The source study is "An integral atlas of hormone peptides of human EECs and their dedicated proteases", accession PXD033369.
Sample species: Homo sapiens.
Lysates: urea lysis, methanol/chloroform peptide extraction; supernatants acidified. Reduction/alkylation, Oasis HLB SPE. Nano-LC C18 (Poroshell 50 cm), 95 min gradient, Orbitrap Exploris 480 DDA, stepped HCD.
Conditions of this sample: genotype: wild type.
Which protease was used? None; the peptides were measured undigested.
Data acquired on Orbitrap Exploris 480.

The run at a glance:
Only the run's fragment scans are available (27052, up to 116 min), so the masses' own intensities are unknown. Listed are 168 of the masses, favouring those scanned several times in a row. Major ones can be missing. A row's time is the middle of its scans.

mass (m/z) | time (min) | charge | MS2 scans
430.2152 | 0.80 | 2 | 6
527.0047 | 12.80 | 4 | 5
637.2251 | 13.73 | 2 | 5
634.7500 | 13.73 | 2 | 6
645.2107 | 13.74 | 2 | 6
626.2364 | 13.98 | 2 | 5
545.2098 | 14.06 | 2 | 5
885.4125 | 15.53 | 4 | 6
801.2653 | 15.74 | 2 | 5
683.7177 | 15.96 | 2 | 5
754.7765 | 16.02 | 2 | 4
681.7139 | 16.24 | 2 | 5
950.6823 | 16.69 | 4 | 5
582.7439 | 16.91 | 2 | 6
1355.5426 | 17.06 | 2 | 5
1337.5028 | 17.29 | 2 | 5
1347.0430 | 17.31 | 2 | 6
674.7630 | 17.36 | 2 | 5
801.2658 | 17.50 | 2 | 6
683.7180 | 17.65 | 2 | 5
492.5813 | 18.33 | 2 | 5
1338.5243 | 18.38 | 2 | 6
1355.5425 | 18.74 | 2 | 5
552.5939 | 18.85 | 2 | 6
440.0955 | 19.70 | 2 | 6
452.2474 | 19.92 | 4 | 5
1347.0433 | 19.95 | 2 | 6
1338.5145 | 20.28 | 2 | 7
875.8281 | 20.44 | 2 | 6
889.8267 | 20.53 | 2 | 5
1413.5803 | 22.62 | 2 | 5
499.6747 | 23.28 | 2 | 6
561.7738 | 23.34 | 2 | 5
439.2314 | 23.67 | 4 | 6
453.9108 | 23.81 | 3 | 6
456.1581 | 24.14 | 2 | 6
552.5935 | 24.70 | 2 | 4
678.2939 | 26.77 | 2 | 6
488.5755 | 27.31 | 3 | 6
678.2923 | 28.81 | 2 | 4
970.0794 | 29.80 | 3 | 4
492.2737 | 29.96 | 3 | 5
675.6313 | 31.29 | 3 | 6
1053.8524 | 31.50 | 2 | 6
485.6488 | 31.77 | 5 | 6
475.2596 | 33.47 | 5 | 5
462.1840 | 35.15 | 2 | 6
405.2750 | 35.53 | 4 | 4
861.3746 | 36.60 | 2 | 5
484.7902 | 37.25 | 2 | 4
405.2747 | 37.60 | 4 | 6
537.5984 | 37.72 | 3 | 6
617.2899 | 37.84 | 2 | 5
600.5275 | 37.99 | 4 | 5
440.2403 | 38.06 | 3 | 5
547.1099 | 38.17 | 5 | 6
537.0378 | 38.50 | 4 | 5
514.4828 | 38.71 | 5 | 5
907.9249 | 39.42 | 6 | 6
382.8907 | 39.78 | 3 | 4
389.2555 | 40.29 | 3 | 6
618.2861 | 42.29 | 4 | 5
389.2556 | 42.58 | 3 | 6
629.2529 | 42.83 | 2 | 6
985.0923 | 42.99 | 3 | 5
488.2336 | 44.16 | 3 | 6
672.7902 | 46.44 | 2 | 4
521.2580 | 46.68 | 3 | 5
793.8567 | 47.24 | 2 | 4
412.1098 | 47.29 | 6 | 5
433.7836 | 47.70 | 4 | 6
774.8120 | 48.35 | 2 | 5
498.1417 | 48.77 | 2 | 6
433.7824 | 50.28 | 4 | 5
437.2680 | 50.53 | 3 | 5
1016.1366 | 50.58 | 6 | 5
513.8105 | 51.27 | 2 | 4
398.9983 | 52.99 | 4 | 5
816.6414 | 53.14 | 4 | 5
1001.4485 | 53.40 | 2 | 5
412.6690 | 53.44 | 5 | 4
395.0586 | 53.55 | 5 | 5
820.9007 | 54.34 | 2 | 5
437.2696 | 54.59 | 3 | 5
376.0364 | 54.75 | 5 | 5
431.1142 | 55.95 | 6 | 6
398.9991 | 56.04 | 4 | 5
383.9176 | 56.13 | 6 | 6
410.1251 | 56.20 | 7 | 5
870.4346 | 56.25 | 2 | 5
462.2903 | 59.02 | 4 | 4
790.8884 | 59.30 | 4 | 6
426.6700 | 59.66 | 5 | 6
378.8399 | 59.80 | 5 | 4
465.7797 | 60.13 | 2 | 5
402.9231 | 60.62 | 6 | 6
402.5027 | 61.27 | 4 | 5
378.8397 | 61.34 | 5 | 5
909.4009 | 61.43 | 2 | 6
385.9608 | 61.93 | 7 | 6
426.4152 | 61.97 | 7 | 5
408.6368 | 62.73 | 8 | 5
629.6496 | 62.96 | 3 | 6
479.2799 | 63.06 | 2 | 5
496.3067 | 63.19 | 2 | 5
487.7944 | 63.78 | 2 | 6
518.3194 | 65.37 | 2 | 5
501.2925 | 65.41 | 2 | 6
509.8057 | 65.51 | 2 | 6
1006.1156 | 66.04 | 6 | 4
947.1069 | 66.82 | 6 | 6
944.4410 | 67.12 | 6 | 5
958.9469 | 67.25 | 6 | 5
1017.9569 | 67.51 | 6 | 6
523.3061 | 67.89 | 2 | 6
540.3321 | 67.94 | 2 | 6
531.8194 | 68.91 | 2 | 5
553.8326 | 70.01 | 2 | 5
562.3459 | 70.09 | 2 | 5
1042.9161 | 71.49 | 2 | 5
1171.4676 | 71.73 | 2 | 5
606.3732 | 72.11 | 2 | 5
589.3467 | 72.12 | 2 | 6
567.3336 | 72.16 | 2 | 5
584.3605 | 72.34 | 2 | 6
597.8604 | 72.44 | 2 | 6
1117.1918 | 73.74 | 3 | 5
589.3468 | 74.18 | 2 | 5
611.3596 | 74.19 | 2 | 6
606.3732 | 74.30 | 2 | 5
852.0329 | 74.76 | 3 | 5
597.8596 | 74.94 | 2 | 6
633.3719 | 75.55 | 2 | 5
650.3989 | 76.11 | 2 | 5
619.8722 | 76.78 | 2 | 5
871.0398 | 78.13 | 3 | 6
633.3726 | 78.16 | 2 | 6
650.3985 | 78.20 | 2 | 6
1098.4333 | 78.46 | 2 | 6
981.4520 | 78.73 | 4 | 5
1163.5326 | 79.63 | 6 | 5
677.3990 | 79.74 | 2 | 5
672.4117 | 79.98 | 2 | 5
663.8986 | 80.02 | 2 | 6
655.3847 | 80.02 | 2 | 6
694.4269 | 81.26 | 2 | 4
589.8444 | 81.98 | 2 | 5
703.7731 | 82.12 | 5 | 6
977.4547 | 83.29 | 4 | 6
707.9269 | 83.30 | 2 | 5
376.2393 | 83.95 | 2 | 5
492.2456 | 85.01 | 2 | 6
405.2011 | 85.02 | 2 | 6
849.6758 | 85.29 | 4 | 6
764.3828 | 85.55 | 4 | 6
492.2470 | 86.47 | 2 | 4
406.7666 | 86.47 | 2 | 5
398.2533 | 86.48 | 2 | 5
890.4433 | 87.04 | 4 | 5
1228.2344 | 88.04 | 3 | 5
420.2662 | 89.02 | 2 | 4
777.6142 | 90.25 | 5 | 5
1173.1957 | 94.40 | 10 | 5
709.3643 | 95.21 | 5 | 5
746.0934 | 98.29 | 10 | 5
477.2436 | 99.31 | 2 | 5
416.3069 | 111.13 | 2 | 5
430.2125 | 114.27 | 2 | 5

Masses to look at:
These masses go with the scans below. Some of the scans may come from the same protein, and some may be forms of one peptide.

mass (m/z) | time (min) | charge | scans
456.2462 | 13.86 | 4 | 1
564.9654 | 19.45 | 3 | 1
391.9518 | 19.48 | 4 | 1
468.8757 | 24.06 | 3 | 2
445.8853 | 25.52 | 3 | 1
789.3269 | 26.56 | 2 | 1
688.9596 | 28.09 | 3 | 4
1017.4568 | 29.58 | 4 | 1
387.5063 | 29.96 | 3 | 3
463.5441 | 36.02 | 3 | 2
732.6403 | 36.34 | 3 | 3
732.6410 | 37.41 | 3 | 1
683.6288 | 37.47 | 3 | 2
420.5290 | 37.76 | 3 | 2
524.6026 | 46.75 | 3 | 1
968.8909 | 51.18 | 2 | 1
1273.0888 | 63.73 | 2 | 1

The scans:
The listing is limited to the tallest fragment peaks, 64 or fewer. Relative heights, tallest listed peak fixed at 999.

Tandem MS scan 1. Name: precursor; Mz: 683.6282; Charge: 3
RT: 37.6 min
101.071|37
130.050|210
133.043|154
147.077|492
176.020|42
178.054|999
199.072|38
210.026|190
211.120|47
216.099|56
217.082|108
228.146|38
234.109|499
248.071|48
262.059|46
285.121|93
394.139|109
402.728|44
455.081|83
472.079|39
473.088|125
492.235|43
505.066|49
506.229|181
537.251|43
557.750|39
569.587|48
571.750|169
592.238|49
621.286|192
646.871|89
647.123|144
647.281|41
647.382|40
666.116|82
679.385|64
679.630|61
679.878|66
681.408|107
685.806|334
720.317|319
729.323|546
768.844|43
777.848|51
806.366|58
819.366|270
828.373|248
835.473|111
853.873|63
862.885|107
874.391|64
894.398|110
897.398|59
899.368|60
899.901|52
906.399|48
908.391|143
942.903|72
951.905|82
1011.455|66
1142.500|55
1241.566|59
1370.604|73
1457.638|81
Peak identities: 101.071 [imm(Q)]; 130.050 [y1-NH3]; 133.043 [imm(C(cam))]; 147.077 [y1]; 216.099 [y2-H2O]; 217.082 [y2-NH3]; 234.109 [y2]; 248.071 [int(C(+57.02)S)]; 394.139 [y3]; 506.229 [b8(2+)]; 571.750 [b9(2+)]; 592.238 [y5]; 621.286 [b10(2+)]; 685.806 [b11(2+)]; 720.317 [b12-H2O(2+)]; 729.323 [b12(2+)]; 768.844 [b13-H2O(2+)]; 777.848 [b13(2+)]; 819.366 [b14-H2O(2+)]; 828.373 [b14(2+)]; 874.391 [b7]; 908.391 [b15(2+)]; 942.903 [b16-H2O(2+)]; 951.905 [b16(2+)]; 1011.455 [b8]; 1142.500 [b9]; 1241.566 [b10]; 1370.604 [b11]; 1457.638 [b12]
Sequence: SRMPIC(+57.02)EHMVESPTC(+57.02)SQ (confidence 99%)

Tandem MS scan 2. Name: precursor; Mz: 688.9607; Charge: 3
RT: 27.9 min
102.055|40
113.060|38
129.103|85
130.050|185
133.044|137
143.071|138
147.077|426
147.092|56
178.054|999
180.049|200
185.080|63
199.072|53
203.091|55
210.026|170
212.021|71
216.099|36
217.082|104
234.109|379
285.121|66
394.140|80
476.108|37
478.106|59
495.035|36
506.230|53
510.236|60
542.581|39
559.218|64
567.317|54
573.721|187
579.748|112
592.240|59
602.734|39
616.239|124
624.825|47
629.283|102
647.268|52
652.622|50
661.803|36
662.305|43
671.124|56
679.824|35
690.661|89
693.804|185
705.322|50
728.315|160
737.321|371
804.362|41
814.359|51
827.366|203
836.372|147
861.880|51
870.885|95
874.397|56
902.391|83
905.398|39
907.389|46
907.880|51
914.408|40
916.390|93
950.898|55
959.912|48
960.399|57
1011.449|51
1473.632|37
Compared with scan 1, the neutral mass is about 16.00 Da heavier. Shared peaks include that scan's b7, b8, b8(2+), y1, y2, y3 and y5. Shifted by that mass, divided by the ion's charge: scan 1's b9(2+) to 579.748, b10(2+) to 629.283, b11(2+) to 693.804, b12 to 1473.632, b12(2+) to 737.321.
Peak identities: 102.055 [imm(E)]; 130.050 [y1-NH3]; 133.044 [imm(C(cam))]; 147.077 [y1]; 216.099 [y2-H2O]; 217.082 [y2-NH3]; 234.109 [y2]; 394.140 [y3]; 506.230 [b8(2+)]; 579.748 [b9(2+)]; 592.240 [y5]; 629.283 [b10(2+)]; 693.804 [b11(2+)]; 737.321 [b12(2+)]; 827.366 [b14-H2O(2+)]; 836.372 [b14(2+)]; 874.397 [b7]; 907.389 [y8]; 907.880 [b15-NH3(2+)]; 916.390 [b15(2+)]; 950.898 [b16-H2O(2+)]; 959.912 [b16(2+)]; 1011.449 [b8]; 1473.632 [b12]
Sequence: SRMPIC(+57.02)EHM(+15.99)VESPTC(+57.02)SQ (confidence 99%)

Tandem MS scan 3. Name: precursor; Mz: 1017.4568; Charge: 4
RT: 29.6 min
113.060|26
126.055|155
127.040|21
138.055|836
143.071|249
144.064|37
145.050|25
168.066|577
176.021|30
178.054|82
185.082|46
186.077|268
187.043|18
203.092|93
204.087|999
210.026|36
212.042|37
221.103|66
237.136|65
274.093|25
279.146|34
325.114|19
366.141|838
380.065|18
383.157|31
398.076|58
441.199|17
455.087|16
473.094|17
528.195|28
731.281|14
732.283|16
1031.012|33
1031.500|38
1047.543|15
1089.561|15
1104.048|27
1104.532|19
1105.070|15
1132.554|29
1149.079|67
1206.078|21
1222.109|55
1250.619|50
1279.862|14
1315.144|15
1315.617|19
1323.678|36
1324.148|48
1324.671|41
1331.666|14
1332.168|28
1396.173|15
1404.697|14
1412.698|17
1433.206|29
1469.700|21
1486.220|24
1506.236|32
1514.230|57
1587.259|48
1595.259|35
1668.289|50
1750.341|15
Peak identities: -
Sequence: no reliable match

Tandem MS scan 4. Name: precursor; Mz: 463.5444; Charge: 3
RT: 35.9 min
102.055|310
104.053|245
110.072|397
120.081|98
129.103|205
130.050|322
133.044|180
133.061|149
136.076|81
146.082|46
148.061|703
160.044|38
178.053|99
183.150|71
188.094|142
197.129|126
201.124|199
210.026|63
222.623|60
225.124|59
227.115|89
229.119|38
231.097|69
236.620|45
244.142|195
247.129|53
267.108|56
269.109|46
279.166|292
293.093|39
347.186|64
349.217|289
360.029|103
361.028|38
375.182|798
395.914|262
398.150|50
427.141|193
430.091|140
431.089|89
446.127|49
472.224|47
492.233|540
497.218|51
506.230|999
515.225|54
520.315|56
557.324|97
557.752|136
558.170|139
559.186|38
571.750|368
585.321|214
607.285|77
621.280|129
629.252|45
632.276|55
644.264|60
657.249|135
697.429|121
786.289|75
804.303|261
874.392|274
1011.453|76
Compared with scan 1, the neutral mass is about 660.25 Da lighter. Recurring here: scan 1's b7, b8, b8(2+), b9(2+) and b10(2+).
Peak identities: 102.055 [imm(E)]; 104.053 [imm(M)]; 110.072 [imm(H)]; 130.050 [y1-H2O]; 133.044 [imm(C(cam))]; 148.061 [y1]; 188.094 [b3(2+)]; 227.115 [b2-NH3]; 229.119 [y2-H2O]; 236.620 [b4(2+)]; 244.142 [b2]; 247.129 [y2]; 267.108 [int(EH)]; 269.109 [int(HM)]; 347.186 [a3]; 375.182 [b3]; 398.150 [int(EHM)]; 427.141 [int(C(+57.02)EH)]; 497.218 [y4-H2O]; 506.230 [b8(2+)]; 515.225 [y4]; 557.324 [a5]; 571.750 [b9(2+)]; 585.321 [b5]; 621.280 [b10(2+)]; 786.289 [y6-H2O]; 804.303 [y6]; 874.392 [b7]; 1011.453 [b8]
Sequence: SRMPIC(+57.02)EHMVE (confidence 99%)

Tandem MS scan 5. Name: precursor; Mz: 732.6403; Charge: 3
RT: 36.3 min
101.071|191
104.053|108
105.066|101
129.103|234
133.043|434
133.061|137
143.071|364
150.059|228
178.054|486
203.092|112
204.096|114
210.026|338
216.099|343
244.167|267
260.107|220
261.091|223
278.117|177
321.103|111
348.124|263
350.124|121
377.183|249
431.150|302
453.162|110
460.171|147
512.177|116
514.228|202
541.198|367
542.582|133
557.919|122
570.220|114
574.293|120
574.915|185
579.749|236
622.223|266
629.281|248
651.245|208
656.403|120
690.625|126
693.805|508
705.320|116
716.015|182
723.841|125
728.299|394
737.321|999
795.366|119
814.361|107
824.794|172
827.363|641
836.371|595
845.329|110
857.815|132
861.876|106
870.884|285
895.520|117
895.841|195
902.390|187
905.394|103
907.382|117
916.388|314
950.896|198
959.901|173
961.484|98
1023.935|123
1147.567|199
Relative to scan 2, this peptide measures about 131.04 Da heavier. The peaks in common include that scan's b9(2+), b10(2+), b11(2+), b12(2+), b14(2+), b15(2+) and b16(2+). Moved by the same mass: scan 2's y1 to 278.117 (y2 here).
Peak identities: 101.071 [imm(Q)]; 104.053 [imm(M)]; 133.043 [imm(C(cam))]; 150.059 [y1]; 216.099 [int(SQ)]; 260.107 [y2-H2O]; 261.091 [y2-NH3]; 278.117 [y2]; 348.124 [y3-NH3]; 514.228 [b8(2+)]; 579.749 [b9(2+)]; 629.281 [b10(2+)]; 693.805 [b11(2+)]; 737.321 [b12(2+)]; 827.363 [b14-H2O(2+)]; 836.371 [b14(2+)]; 907.382 [b15-H2O(2+)]; 916.388 [b15(2+)]; 950.896 [b16-H2O(2+)]; 959.901 [b16(2+)]; 1023.935 [b17(2+)]
Sequence: SRM(+15.99)PIC(+57.02)EHMVESPTC(+57.02)SQM (confidence 85%); else SRMPIC(+57.02)EHM(+15.99)VESPTC(+57.02)SQM (confidence 10%)

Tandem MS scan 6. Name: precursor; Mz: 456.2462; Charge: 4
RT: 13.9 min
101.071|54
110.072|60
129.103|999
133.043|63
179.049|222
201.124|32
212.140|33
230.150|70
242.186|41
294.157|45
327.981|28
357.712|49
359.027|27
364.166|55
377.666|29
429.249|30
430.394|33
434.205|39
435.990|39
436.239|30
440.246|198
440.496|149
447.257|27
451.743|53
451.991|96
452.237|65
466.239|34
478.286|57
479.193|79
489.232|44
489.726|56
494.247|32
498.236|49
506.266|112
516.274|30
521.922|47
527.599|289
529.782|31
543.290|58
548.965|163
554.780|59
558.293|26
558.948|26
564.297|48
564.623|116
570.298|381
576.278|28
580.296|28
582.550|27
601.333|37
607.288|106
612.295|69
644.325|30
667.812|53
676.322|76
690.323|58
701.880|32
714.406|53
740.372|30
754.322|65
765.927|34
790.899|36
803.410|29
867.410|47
Peak identities: 101.071 [imm(Q)]; 133.043 [imm(C(cam))]; 179.049 [y1]; 212.140 [int(KT-H2O)]; 230.150 [int(KT)]; 242.186 [b2]; 357.712 [b6(2+)]; 364.166 [y3]; 377.666 [y6(2+)]; 429.249 [int(KDGK)]; 434.205 [y7(2+)]; 440.246 [parent-CH4SO(4+)]; 440.496 [parent-CH4SO(4+) 13C]; 451.743 [parent-H2O(4+)]; 451.991 [parent-NH3(4+)]; 466.239 [y8-CH4SO(2+)]; 478.286 [b8(2+)]; 479.193 [y4]; 489.232 [y8-H2O(2+)]; 489.726 [y8-NH3(2+)]; 498.236 [y8(2+)]; 527.599 [y13(3+)]; 554.780 [y9(2+)]; 570.298 [y14(3+)]; 580.296 [y10-CH4SO(2+)]; 607.288 [y5]; 612.295 [y10(2+)]; 644.325 [y11-CH4SO(2+)]; 667.812 [y11-NH3(2+)]; 676.322 [y11(2+)]; 690.323 [y6-CH4SO]; 740.372 [y12(2+)]; 754.322 [y6]; 790.899 [y13(2+)]; 803.410 [y7-CH4SO]; 867.410 [y7]
Sequence: IKTKQDIQIM(+15.99)KDGKC(+57.02) (confidence 99%)

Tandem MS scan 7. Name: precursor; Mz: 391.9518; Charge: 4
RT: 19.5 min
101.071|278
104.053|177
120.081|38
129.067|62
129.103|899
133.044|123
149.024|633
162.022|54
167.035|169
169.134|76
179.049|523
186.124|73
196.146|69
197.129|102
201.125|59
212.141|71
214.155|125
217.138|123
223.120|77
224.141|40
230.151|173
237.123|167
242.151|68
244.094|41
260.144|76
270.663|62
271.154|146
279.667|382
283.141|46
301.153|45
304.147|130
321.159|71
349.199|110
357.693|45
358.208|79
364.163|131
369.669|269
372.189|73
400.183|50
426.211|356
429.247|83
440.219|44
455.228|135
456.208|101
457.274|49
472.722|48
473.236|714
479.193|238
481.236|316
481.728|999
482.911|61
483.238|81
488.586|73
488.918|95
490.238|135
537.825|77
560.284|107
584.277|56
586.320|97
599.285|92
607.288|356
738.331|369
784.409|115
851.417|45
Compared with scan 6, the neutral mass is about 257.18 Da lighter. The peaks in common include that scan's y1, y3, y4 and y5.
Peak identities: 101.071 [imm(Q)]; 104.053 [imm(M)]; 133.044 [imm(C(cam))]; 179.049 [y1]; 186.124 [int(GK)]; 212.141 [b2-H2O]; 214.155 [int(IQ-CO)]; 230.151 [b2]; 237.123 [b4(2+)]; 242.151 [int(IQ)]; 244.094 [int(QD)]; 260.144 [int(MK)]; 301.153 [int(KDG)]; 304.147 [y5(2+)]; 357.693 [b6(2+)]; 358.208 [b3]; 364.163 [y3]; 369.669 [y6(2+)]; 372.189 [int(KQD)]; 426.211 [y7(2+)]; 429.247 [int(KDGK)]; 455.228 [b4-H2O]; 456.208 [b4-NH3]; 473.236 [b4]; 479.193 [y4]; 481.236 [y8-H2O(2+)]; 481.728 [y8-NH3(2+)]; 488.586 [y12(3+)]; 488.918 [y12(3+) 13C]; 490.238 [y8(2+)]; 586.320 [b5]; 607.288 [y5]; 738.331 [y6]; 851.417 [y7]
Sequence: TKQDIQIMKDGKC(+57.02) (confidence 99%)

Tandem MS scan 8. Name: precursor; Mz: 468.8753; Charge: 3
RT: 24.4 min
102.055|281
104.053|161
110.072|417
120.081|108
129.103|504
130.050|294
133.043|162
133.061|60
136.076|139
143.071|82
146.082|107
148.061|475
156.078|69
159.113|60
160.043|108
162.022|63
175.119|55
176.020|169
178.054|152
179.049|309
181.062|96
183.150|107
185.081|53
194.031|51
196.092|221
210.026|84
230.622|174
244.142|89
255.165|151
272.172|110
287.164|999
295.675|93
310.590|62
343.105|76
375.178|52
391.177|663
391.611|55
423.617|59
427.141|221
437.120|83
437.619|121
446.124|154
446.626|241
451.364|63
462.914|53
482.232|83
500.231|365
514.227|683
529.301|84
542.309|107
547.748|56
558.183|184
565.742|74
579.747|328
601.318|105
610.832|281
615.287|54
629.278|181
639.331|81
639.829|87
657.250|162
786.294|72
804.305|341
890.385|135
Compared with scan 4, this peptide measures about 15.99 Da heavier. Recurring here: scan 4's b2, y1 and y6. Moved by the same mass, divided by the ion's charge: scan 4's b3 to 391.177, b3(2+) to 196.092, b5 to 601.318, b7 to 890.385, b8(2+) to 514.227.
Peak identities: 102.055 [imm(E)]; 104.053 [imm(M)]; 110.072 [imm(H)]; 130.050 [y1-H2O]; 133.043 [imm(C(cam))]; 148.061 [y1]; 196.092 [b3(2+)]; 244.142 [b2]; 391.177 [b3]; 427.141 [int(C(+57.02)EH)]; 514.227 [b8(2+)]; 558.183 [int(C(+57.02)EHM)]; 579.747 [b9(2+)]; 601.318 [b5]; 629.278 [b10(2+)]; 786.294 [y6-H2O]; 804.305 [y6]; 890.385 [b7]
Sequence: SRM(+15.99)PIC(+57.02)EHMVE (confidence 99%)

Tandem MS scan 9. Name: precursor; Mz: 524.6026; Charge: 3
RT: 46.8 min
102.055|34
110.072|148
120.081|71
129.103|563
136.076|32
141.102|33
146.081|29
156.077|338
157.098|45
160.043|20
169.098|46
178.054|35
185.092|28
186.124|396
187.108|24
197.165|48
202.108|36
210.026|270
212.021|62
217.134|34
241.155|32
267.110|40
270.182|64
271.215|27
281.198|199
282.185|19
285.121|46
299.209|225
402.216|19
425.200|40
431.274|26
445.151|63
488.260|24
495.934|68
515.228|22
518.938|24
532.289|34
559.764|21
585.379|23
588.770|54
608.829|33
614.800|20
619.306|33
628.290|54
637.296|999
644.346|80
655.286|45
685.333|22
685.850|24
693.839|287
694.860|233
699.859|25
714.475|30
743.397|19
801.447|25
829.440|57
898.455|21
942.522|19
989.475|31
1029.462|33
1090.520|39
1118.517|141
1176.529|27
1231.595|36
Peak identities: 102.055 [imm(E)]; 110.072 [imm(H)]; 120.081 [imm(F)]; 141.102 [b3-H2O(2+)]; 156.077 [y1]; 169.098 [b2-NH3]; 186.124 [b2]; 267.110 [y2-H2O]; 271.215 [a3]; 281.198 [b3-H2O]; 282.185 [b3-NH3]; 285.121 [y2]; 299.209 [b3]; 425.200 [y10(3+)]; 445.151 [y3]; 488.260 [int(PFSR)]; 588.770 [y9(2+)]; 619.306 [int(PFSRM)]; 628.290 [y10-H2O(2+)]; 637.296 [y10(2+)]; 644.346 [b11(2+)]; 655.286 [y5]; 693.839 [y11(2+)]; 699.859 [b12-H2O(2+)]; 1029.462 [y8]; 1176.529 [y9]
Sequence: GKLPFSRMPIC(+57.02)EH (confidence 99%)

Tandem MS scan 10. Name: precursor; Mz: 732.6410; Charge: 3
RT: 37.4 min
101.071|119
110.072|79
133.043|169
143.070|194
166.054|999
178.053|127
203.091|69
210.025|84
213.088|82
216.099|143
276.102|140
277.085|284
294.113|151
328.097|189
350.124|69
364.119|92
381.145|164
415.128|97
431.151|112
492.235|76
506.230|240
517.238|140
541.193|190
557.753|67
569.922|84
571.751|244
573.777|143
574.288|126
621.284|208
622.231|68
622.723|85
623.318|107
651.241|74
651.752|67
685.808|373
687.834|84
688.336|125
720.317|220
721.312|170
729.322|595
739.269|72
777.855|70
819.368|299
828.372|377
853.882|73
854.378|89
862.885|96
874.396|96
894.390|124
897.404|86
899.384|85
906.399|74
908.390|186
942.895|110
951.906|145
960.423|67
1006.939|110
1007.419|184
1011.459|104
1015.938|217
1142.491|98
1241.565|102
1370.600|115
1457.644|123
Compared with scan 2, the neutral mass is about 131.04 Da heavier. Recurring here: scan 2's b7, b8 and b8(2+).
Peak identities: 101.071 [imm(Q)]; 110.072 [imm(H)]; 133.043 [imm(C(cam))]; 166.054 [y1]; 216.099 [int(SQ)]; 276.102 [y2-H2O]; 277.085 [y2-NH3]; 294.113 [y2]; 364.119 [y3-NH3]; 381.145 [y3]; 506.230 [b8(2+)]; 571.751 [b9(2+)]; 621.284 [b10(2+)]; 685.808 [b11(2+)]; 720.317 [b12-H2O(2+)]; 729.322 [b12(2+)]; 739.269 [y6]; 777.855 [b13(2+)]; 819.368 [b14-H2O(2+)]; 828.372 [b14(2+)]; 874.396 [b7]; 899.384 [b15-H2O(2+)]; 908.390 [b15(2+)]; 942.895 [b16-H2O(2+)]; 951.906 [b16(2+)]; 1006.939 [b17-H2O(2+)]; 1007.419 [b17-NH3(2+)]; 1011.459 [b8]; 1015.938 [b17(2+)]; 1142.491 [b9]; 1241.565 [b10]; 1370.600 [b11]; 1457.644 [b12]
Sequence: SRMPIC(+57.02)EHMVESPTC(+57.02)SQM(+15.99) (confidence 99%)

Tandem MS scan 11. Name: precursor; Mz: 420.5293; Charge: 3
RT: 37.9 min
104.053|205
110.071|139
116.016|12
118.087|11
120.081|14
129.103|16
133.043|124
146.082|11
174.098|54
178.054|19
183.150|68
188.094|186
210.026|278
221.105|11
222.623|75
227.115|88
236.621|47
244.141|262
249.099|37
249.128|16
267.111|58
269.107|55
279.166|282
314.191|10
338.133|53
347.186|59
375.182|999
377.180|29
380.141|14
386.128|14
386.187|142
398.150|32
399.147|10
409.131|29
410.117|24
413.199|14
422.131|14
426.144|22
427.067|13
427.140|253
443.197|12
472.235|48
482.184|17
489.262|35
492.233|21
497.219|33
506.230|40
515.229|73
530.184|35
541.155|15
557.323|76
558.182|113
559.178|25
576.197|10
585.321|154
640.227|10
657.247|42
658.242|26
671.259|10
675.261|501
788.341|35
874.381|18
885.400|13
Compared with scan 4, this peptide measures about 129.05 Da lighter. Recurring here: scan 4's b2, b3, b3(2+), b4(2+), b5 and b8(2+). Shifted by that mass: scan 4's y2 to 118.087 (y1 here), y4 to 386.187 (y3 here), y6 to 675.261 (y5 here).
Peak identities: 104.053 [imm(M)]; 110.071 [imm(H)]; 118.087 [y1]; 133.043 [imm(C(cam))]; 188.094 [b3(2+)]; 227.115 [b2-NH3]; 236.621 [b4(2+)]; 244.141 [b2]; 249.099 [int(EH-H2O)]; 249.128 [y2]; 267.111 [int(EH)]; 269.107 [int(HM)]; 338.133 [y5(2+)]; 347.186 [a3]; 375.182 [b3]; 380.141 [int(EHM-H2O)]; 386.187 [y3]; 398.150 [int(EHM)]; 409.131 [int(C(+57.02)EH-H2O)]; 427.140 [int(C(+57.02)EH)]; 472.235 [b4]; 497.219 [y4-H2O]; 506.230 [b8(2+)]; 515.229 [y4]; 557.323 [a5]; 558.182 [int(C(+57.02)EHM)]; 585.321 [b5]; 657.247 [y5-H2O]; 675.261 [y5]; 788.341 [y6]; 885.400 [y7]
Sequence: SRMPIC(+57.02)EHMV (confidence 99%)

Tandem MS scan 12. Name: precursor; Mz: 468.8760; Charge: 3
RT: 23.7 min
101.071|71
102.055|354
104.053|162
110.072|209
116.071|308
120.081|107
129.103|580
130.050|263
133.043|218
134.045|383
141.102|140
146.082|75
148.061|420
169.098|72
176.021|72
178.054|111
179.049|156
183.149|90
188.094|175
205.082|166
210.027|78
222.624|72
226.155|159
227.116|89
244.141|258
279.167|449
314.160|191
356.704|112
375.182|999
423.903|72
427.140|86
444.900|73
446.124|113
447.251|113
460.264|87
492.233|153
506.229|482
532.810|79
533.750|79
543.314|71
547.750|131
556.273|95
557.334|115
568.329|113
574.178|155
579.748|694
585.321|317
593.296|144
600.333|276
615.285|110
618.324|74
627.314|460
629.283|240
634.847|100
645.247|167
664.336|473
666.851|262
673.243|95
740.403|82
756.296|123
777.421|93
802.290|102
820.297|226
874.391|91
The same precursor as scan 8. A modification may sit on another residue here, which would move the fragments between the two sites. Recurring here: that scan's b2, b9(2+), b10(2+) and y1.
Peak identities: 102.055 [imm(E)]; 104.053 [imm(M)]; 110.072 [imm(H)]; 130.050 [y1-H2O]; 133.043 [imm(C(cam))]; 148.061 [y1]; 188.094 [b3(2+)]; 227.116 [b2-NH3]; 244.141 [b2]; 375.182 [b3]; 427.140 [int(C(+57.02)EH)]; 506.229 [b8(2+)]; 574.178 [int(C(+57.02)EHM(+15.99))]; 579.748 [b9(2+)]; 585.321 [b5]; 629.283 [b10(2+)]; 756.296 [y6-CH4SO]; 802.290 [y6-H2O]; 820.297 [y6]; 874.391 [b7]
Sequence: SRMPIC(+57.02)EHM(+15.99)VE (confidence 99%)
Probably co-isolated: APKSQDLAKIM(+15.99)AD, 3+, precursor 468.58. Ions: 134.045 [y1]; 169.098 [b2]; 205.082 [y2]; 593.296 [y5]; 627.314 [b6]; 664.336 [y6]; 777.421 [y7]

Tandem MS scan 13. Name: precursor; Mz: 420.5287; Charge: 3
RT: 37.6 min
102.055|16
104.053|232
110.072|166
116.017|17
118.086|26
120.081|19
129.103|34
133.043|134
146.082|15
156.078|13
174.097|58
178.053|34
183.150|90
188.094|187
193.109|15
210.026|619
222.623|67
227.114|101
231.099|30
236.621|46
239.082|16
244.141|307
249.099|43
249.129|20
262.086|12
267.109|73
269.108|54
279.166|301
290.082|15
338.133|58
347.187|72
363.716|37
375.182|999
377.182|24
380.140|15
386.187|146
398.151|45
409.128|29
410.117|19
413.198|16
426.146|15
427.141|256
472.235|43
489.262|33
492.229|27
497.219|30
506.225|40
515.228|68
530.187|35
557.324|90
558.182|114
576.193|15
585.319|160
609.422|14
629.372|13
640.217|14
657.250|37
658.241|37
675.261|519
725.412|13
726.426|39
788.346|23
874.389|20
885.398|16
Same precursor as scan 11 and at about the same time. Recurring here: scan 11's y1, y2, y3, y4, y5, y5(2+), y6 and y7.
Peak identities: 102.055 [imm(E)]; 104.053 [imm(M)]; 110.072 [imm(H)]; 118.086 [y1]; 133.043 [imm(C(cam))]; 188.094 [b3(2+)]; 227.114 [b2-NH3]; 236.621 [b4(2+)]; 244.141 [b2]; 249.099 [int(EH-H2O)]; 249.129 [y2]; 262.086 [int(C(+57.02)E-CO)]; 267.109 [int(EH)]; 269.108 [int(HM)]; 290.082 [int(C(+57.02)E)]; 338.133 [y5(2+)]; 347.187 [a3]; 375.182 [b3]; 380.140 [int(EHM-H2O)]; 386.187 [y3]; 398.151 [int(EHM)]; 409.128 [int(C(+57.02)EH-H2O)]; 427.141 [int(C(+57.02)EH)]; 472.235 [b4]; 497.219 [y4-H2O]; 506.225 [b8(2+)]; 515.228 [y4]; 557.324 [a5]; 558.182 [int(C(+57.02)EHM)]; 585.319 [b5]; 657.250 [y5-H2O]; 675.261 [y5]; 788.346 [y6]; 874.389 [b7]; 885.398 [y7]
Sequence: SRMPIC(+57.02)EHMV (confidence 99%)

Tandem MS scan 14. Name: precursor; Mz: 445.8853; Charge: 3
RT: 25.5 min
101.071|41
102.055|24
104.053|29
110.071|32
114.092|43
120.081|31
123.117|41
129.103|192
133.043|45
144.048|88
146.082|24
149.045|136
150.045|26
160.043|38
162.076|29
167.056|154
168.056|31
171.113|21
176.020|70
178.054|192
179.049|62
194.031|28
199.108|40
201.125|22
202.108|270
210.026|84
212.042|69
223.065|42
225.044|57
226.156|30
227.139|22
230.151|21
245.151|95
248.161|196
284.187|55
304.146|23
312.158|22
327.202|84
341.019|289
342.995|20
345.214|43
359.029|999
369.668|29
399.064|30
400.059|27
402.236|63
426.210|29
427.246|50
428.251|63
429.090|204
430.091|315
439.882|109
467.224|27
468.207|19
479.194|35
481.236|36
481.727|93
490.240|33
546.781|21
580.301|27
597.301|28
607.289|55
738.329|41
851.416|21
Relative to scan 7, this peptide measures about 229.14 Da lighter. The peaks in common include scan 7's y4, y5, y5(2+), y6, y6(2+), y7, y7(2+) and y8(2+).
Peak identities: 101.071 [a1]; 104.053 [imm(M)]; 133.043 [imm(C(cam))]; 179.049 [y1]; 304.146 [y5(2+)]; 369.668 [y6(2+)]; 426.210 [y7(2+)]; 439.882 [parent-H2O(3+)]; 467.224 [b4-H2O]; 468.207 [b4-NH3]; 479.194 [y4]; 481.236 [y8-H2O(2+)]; 481.727 [y8-NH3(2+)]; 490.240 [y8(2+)]; 546.781 [y9(2+)]; 607.289 [y5]; 738.329 [y6]; 851.416 [y7]
Sequence: QDIQIMKDGKC(+57.02) (confidence 90%)

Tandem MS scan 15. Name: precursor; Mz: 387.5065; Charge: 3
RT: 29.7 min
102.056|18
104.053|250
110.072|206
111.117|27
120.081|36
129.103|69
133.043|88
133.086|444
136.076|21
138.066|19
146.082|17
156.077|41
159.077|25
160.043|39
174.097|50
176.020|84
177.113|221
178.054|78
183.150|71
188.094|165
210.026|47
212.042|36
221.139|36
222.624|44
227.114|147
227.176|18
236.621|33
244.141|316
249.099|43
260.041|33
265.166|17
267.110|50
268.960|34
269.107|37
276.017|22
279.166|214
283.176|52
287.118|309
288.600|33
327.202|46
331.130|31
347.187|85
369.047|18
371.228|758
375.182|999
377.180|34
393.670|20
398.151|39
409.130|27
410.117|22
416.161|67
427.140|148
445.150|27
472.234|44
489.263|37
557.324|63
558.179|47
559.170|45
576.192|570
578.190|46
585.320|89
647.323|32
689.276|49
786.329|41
Compared with scan 13, this peptide measures about 99.07 Da lighter. Recurring here: that scan's b2, b3, b3(2+), b4, b4(2+) and b5. Moved by the same mass, divided by the ion's charge: scan 13's y3 to 287.118 (y2 here), y4 to 416.161 (y3 here), y5 to 576.192 (y4 here), y5(2+) to 288.600 (y4(2+) here), y6 to 689.276 (y5 here).
Peak identities: 102.056 [imm(E)]; 104.053 [imm(M)]; 110.072 [imm(H)]; 133.043 [imm(C(cam))]; 188.094 [b3(2+)]; 227.114 [b2-NH3]; 236.621 [b4(2+)]; 244.141 [b2]; 249.099 [int(EH-H2O)]; 267.110 [int(EH)]; 269.107 [y2-H2O]; 287.118 [y2]; 288.600 [y4(2+)]; 347.187 [a3]; 375.182 [b3]; 393.670 [y6(2+)]; 398.151 [y3-H2O]; 409.130 [int(C(+57.02)EH-H2O)]; 416.161 [y3]; 427.140 [int(C(+57.02)EH)]; 472.234 [b4]; 557.324 [a5]; 558.179 [y4-H2O]; 576.192 [y4]; 585.320 [b5]; 689.276 [y5]; 786.329 [y6]
Sequence: SRMPIC(+57.02)EHM (confidence 99%)

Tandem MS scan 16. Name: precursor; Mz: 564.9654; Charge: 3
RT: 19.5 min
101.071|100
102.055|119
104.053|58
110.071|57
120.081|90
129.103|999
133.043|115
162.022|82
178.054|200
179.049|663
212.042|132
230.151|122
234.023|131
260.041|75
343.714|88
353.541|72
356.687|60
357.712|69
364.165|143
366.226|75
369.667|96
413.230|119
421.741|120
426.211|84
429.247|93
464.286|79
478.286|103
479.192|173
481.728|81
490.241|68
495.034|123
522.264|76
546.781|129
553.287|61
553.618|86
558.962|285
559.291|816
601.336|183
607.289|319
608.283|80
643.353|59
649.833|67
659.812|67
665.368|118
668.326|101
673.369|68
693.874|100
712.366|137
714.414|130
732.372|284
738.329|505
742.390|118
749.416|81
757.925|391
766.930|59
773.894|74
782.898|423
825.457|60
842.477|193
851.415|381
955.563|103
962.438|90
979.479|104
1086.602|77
Compared with scan 7, this peptide measures about 128.10 Da heavier. The peaks in common include scan 7's y3, y4, y5, y6, y6(2+), y7, y7(2+) and y8(2+). Shifted by that mass, divided by the ion's charge: that scan's b4 to 601.336 (b5 here), b5 to 714.414 (b6 here), b6(2+) to 421.741 (b7(2+) here).
Peak identities: 101.071 [imm(Q)]; 104.053 [imm(M)]; 133.043 [imm(C(cam))]; 179.049 [y1]; 230.151 [b2]; 357.712 [b6(2+)]; 364.165 [y3]; 369.667 [y6(2+)]; 413.230 [b7-NH3(2+)]; 421.741 [b7(2+)]; 426.211 [y7(2+)]; 429.247 [int(KDGK)]; 478.286 [b8(2+)]; 479.192 [y4]; 481.728 [y8-NH3(2+)]; 490.241 [y8(2+)]; 522.264 [y13(3+)]; 546.781 [y9(2+)]; 558.962 [parent-H2O(3+)]; 559.291 [parent-NH3(3+)]; 601.336 [b5]; 607.289 [y5]; 659.812 [y11-NH3(2+)]; 665.368 [b11(2+)]; 668.326 [y11(2+)]; 693.874 [b12(2+)]; 714.414 [b6]; 732.372 [y12(2+)]; 738.329 [y6]; 749.416 [b13-NH3(2+)]; 757.925 [b13(2+)]; 773.894 [y13-H2O(2+)]; 782.898 [y13(2+)]; 825.457 [b7-NH3]; 842.477 [b7]; 851.415 [y7]; 955.563 [b8]; 962.438 [y8-NH3]; 979.479 [y8]; 1086.602 [b9]
Sequence: KTKQDIQIMKDGKC(+57.02) (confidence 99%)

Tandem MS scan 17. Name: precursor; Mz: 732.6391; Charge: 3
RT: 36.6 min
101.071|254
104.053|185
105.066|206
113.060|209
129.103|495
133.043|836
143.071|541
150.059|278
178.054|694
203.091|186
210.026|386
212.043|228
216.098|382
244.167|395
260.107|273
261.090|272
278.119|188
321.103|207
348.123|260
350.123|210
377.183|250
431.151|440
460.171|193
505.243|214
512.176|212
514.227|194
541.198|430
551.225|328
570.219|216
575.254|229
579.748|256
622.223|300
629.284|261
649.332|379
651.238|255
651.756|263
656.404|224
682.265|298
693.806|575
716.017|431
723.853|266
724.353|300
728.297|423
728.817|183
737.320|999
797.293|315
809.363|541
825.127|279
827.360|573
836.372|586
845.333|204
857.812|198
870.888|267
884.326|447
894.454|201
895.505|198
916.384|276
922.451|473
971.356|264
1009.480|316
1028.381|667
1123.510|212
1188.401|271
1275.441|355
Same precursor as scan 5 and at about the same time. Recurring here: scan 5's b9(2+), b10(2+), b11(2+), b12(2+), b14(2+), b15(2+), y1 and y2.
Peak identities: 101.071 [imm(Q)]; 104.053 [imm(M)]; 133.043 [imm(C(cam))]; 150.059 [y1]; 260.107 [y2-H2O]; 261.090 [y2-NH3]; 278.119 [y2]; 348.123 [y3-NH3]; 514.227 [b8(2+)]; 579.748 [b9(2+)]; 629.284 [b10(2+)]; 693.806 [b11(2+)]; 737.320 [b12(2+)]; 827.360 [b14-H2O(2+)]; 836.372 [b14(2+)]; 916.384 [b15(2+)]
Sequence: SRM(+15.99)PIC(+57.02)EHMVESPTC(+57.02)SQM (confidence 85%); else SRMPIC(+57.02)EHM(+15.99)VESPTC(+57.02)SQM (confidence 10%)

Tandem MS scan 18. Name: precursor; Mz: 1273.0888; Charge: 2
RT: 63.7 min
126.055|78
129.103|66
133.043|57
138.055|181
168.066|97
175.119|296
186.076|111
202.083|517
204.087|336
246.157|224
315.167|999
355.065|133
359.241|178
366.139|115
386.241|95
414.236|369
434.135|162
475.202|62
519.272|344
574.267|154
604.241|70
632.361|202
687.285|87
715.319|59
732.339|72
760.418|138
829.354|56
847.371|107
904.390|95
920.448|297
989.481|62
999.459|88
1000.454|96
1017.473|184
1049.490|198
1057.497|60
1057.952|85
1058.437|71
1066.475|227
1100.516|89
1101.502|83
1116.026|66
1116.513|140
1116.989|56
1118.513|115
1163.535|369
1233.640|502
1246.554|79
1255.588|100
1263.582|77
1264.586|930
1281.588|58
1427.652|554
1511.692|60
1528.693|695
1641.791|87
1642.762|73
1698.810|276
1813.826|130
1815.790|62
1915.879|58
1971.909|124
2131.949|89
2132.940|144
Peak identities: 133.043 [imm(C(cam))]; 175.119 [y1]; 202.083 [b2]; 246.157 [y2]; 315.167 [b3]; 359.241 [y3]; 386.241 [a4]; 414.236 [b4]; 434.135 [int(C(+57.02)GTD)]; 519.272 [y4]; 574.267 [b5]; 632.361 [y5]; 715.319 [b7-NH3]; 732.339 [b7]; 760.418 [y6]; 829.354 [b8-H2O]; 847.371 [b8]; 904.390 [b9]; 920.448 [y7]; 989.481 [a10]; 999.459 [b10-H2O]; 1000.454 [b10-NH3]; 1017.473 [b10]; 1049.490 [y8]; 1057.952 [y18-NH3(2+)]; 1066.475 [y18(2+)]; 1100.516 [b11-H2O]; 1101.502 [b11-NH3]; 1118.513 [b11]; 1163.535 [y9]; 1246.554 [y10-H2O]; 1263.582 [b12-H2O]; 1264.586 [y10]; 1281.588 [b12]; 1427.652 [y11]; 1511.692 [y12-NH3]; 1528.693 [y12]; 1641.791 [y13]; 1698.810 [y14]; 1813.826 [y15]; 1971.909 [y17]; 2131.949 [y18]; 2132.940 [y18 13C]
Sequence: SNLVC(+57.02)GTDGLTYTNEC(+57.02)QLC(+57.02)LAR (confidence 99%)

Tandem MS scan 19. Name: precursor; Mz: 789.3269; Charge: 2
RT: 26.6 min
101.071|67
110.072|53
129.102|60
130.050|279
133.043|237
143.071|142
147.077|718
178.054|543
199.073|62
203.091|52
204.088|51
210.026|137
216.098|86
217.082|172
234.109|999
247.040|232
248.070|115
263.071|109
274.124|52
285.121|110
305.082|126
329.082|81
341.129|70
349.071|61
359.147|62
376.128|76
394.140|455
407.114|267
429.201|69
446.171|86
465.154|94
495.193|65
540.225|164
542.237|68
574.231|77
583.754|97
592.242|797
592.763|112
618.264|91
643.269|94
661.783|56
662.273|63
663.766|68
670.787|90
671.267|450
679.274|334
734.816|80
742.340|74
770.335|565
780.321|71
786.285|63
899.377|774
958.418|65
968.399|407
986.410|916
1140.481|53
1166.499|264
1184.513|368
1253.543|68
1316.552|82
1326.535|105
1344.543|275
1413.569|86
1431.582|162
Compared with scan 1, the neutral mass is about 471.22 Da lighter. Shared peaks include that scan's y1, y2, y3 and y5. Shifted by that mass: scan 1's b8 to 540.225 (b4 here), b9 to 671.267 (b5 here), b10 to 770.335 (b6 here), b11 to 899.377 (b7 here), b12 to 986.410 (b8 here).
Peak identities: 101.071 [imm(Q)]; 110.072 [imm(H)]; 130.050 [y1-NH3]; 133.043 [imm(C(cam))]; 147.077 [y1]; 216.098 [y2-H2O]; 217.082 [y2-NH3]; 234.109 [y2]; 248.070 [int(C(+57.02)S)]; 274.124 [b2]; 376.128 [y3-H2O]; 394.140 [y3]; 446.171 [int(SPTC(+57.02))]; 495.193 [y4]; 540.225 [b4]; 542.237 [b9(2+)]; 574.231 [y5-H2O]; 583.754 [b10-H2O(2+)]; 592.242 [y5]; 592.763 [b10(2+)]; 643.269 [a5]; 663.766 [b11-H2O(2+)]; 671.267 [b5]; 679.274 [y6]; 742.340 [a6]; 770.335 [b6]; 780.321 [parent-H2O(2+)]; 899.377 [b7]; 958.418 [a8]; 968.399 [b8-H2O]; 986.410 [b8]; 1166.499 [b10-H2O]; 1184.513 [b10]; 1316.552 [a11]; 1326.535 [b11-H2O]; 1344.543 [b11]; 1413.569 [b12-H2O]; 1431.582 [b12]
Sequence: IC(+57.02)EHMVESPTC(+57.02)SQ (confidence 99%)

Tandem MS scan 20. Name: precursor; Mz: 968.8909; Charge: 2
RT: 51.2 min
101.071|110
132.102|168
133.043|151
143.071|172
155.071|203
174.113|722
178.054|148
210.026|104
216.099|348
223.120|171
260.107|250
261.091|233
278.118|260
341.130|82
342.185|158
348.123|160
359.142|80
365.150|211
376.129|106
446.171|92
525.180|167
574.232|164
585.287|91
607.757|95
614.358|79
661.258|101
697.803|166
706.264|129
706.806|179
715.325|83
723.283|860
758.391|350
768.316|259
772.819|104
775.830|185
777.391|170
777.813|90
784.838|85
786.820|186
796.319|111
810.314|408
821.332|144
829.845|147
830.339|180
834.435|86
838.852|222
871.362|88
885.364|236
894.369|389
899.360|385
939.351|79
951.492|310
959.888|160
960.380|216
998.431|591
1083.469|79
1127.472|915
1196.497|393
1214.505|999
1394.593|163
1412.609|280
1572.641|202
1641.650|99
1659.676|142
Compared with scan 17, this peptide measures about 259.13 Da lighter. The peaks in common include scan 17's y2. Moved by the same mass, divided by the ion's charge: scan 17's b12(2+) to 607.757 (b10(2+) here), b14(2+) to 706.806 (b12(2+) here), b15(2+) to 786.820 (b13(2+) here).
Peak identities: 101.071 [imm(Q)]; 133.043 [imm(C(cam))]; 216.099 [int(SQ)]; 260.107 [y2-H2O]; 261.091 [y2-NH3]; 278.118 [y2]; 341.130 [int(PTC(+57.02)-H2O)]; 342.185 [b3]; 348.123 [y3-NH3]; 359.142 [int(PTC(+57.02))]; 365.150 [y3]; 376.129 [int(C(+57.02)SQ)]; 446.171 [int(SPTC(+57.02))]; 525.180 [y4]; 574.232 [int(PTC(+57.02)SQ)]; 607.757 [b10(2+)]; 697.803 [b12-H2O(2+)]; 706.806 [b12(2+)]; 723.283 [y6]; 768.316 [b6]; 777.813 [b13-H2O(2+)]; 786.820 [b13(2+)]; 810.314 [y7]; 821.332 [b14-H2O(2+)]; 830.339 [b14(2+)]; 871.362 [a7]; 885.364 [b15-H2O(2+)]; 894.369 [b15(2+)]; 899.360 [b7]; 939.351 [y8]; 959.888 [parent-H2O(2+)]; 960.380 [parent-NH3(2+)]; 998.431 [b8]; 1127.472 [b9]; 1196.497 [b10-H2O]; 1214.505 [b10]; 1394.593 [b12-H2O]; 1412.609 [b12]; 1572.641 [b13]; 1641.650 [b14-H2O]; 1659.676 [b14]
Sequence: MPIC(+57.02)EHMVESPTC(+57.02)SQM (confidence 98%)

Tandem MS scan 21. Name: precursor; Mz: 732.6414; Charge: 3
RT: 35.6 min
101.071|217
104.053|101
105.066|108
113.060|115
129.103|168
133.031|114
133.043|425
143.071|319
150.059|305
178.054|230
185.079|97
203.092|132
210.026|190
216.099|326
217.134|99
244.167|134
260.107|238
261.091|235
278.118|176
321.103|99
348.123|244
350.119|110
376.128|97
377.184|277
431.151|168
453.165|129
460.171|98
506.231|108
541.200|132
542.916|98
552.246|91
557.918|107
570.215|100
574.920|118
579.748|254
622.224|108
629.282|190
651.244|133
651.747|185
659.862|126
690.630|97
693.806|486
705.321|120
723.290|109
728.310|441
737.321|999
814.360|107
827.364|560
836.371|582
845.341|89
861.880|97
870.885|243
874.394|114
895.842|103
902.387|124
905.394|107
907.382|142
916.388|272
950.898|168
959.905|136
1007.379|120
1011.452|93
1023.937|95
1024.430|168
The same precursor as scan 10, but 2 min earlier. A modification may sit on another residue here, which would move the fragments between the two sites. Recurring here: scan 10's b7, b8 and b8(2+).
Peak identities: 101.071 [imm(Q)]; 104.053 [imm(M)]; 133.043 [imm(C(cam))]; 150.059 [y1]; 216.099 [int(SQ)]; 260.107 [y2-H2O]; 261.091 [y2-NH3]; 278.118 [y2]; 348.123 [y3-NH3]; 376.128 [int(C(+57.02)SQ)]; 506.231 [b8(2+)]; 579.748 [b9(2+)]; 629.282 [b10(2+)]; 693.806 [b11(2+)]; 737.321 [b12(2+)]; 827.364 [b14-H2O(2+)]; 836.371 [b14(2+)]; 874.394 [b7]; 907.382 [b15-H2O(2+)]; 916.388 [b15(2+)]; 950.898 [b16-H2O(2+)]; 959.905 [b16(2+)]; 1011.452 [b8]; 1023.937 [b17(2+)]; 1024.430 [b17(2+) 13C]
Sequence: SRMPIC(+57.02)EHM(+15.99)VESPTC(+57.02)SQM (confidence 99%)

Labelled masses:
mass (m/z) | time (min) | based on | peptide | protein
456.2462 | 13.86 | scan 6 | IKTKQDIQIM(+15.99)KDGKC(+57.02) | SPINK4
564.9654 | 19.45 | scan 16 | KTKQDIQIMKDGKC(+57.02) | SPINK4
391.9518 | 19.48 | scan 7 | TKQDIQIMKDGKC(+57.02) | SPINK4
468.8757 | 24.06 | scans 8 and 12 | SRMPIC(+57.02)EHM(+15.99)VE | SPINK4
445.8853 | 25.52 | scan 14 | QDIQIMKDGKC(+57.02) | SPINK4
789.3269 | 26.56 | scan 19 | IC(+57.02)EHMVESPTC(+57.02)SQ | SPINK4
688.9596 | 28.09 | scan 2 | SRMPIC(+57.02)EHM(+15.99)VESPTC(+57.02)SQ | SPINK4
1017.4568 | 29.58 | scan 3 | unassigned | -
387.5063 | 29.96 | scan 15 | SRMPIC(+57.02)EHM | SPINK4
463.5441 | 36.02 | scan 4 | SRMPIC(+57.02)EHMVE | SPINK4
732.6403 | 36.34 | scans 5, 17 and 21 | SRMPIC(+57.02)EHM(+15.99)VESPTC(+57.02)SQM | SPINK4
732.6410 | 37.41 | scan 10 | SRMPIC(+57.02)EHMVESPTC(+57.02)SQM(+15.99) | SPINK4
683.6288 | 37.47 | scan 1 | SRMPIC(+57.02)EHMVESPTC(+57.02)SQ | SPINK4
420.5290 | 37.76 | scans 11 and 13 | SRMPIC(+57.02)EHMV | SPINK4
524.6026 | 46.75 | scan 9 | GKLPFSRMPIC(+57.02)EH | SPINK4
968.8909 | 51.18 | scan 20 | MPIC(+57.02)EHMVESPTC(+57.02)SQM | SPINK4
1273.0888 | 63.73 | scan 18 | SNLVC(+57.02)GTDGLTYTNEC(+57.02)QLC(+57.02)LAR | SPINK4

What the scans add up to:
- Scans 1, 2, 4, 5, 6, 7, 8, 9, 10, 11, 12, 13, 14, 15, 16, 17, 18, 19, 20 and 21: 13 peptides of Serine protease inhibitor Kazal-type 4 (SPINK4, O60575). These scans cover residues 27-86 of its 86 residues.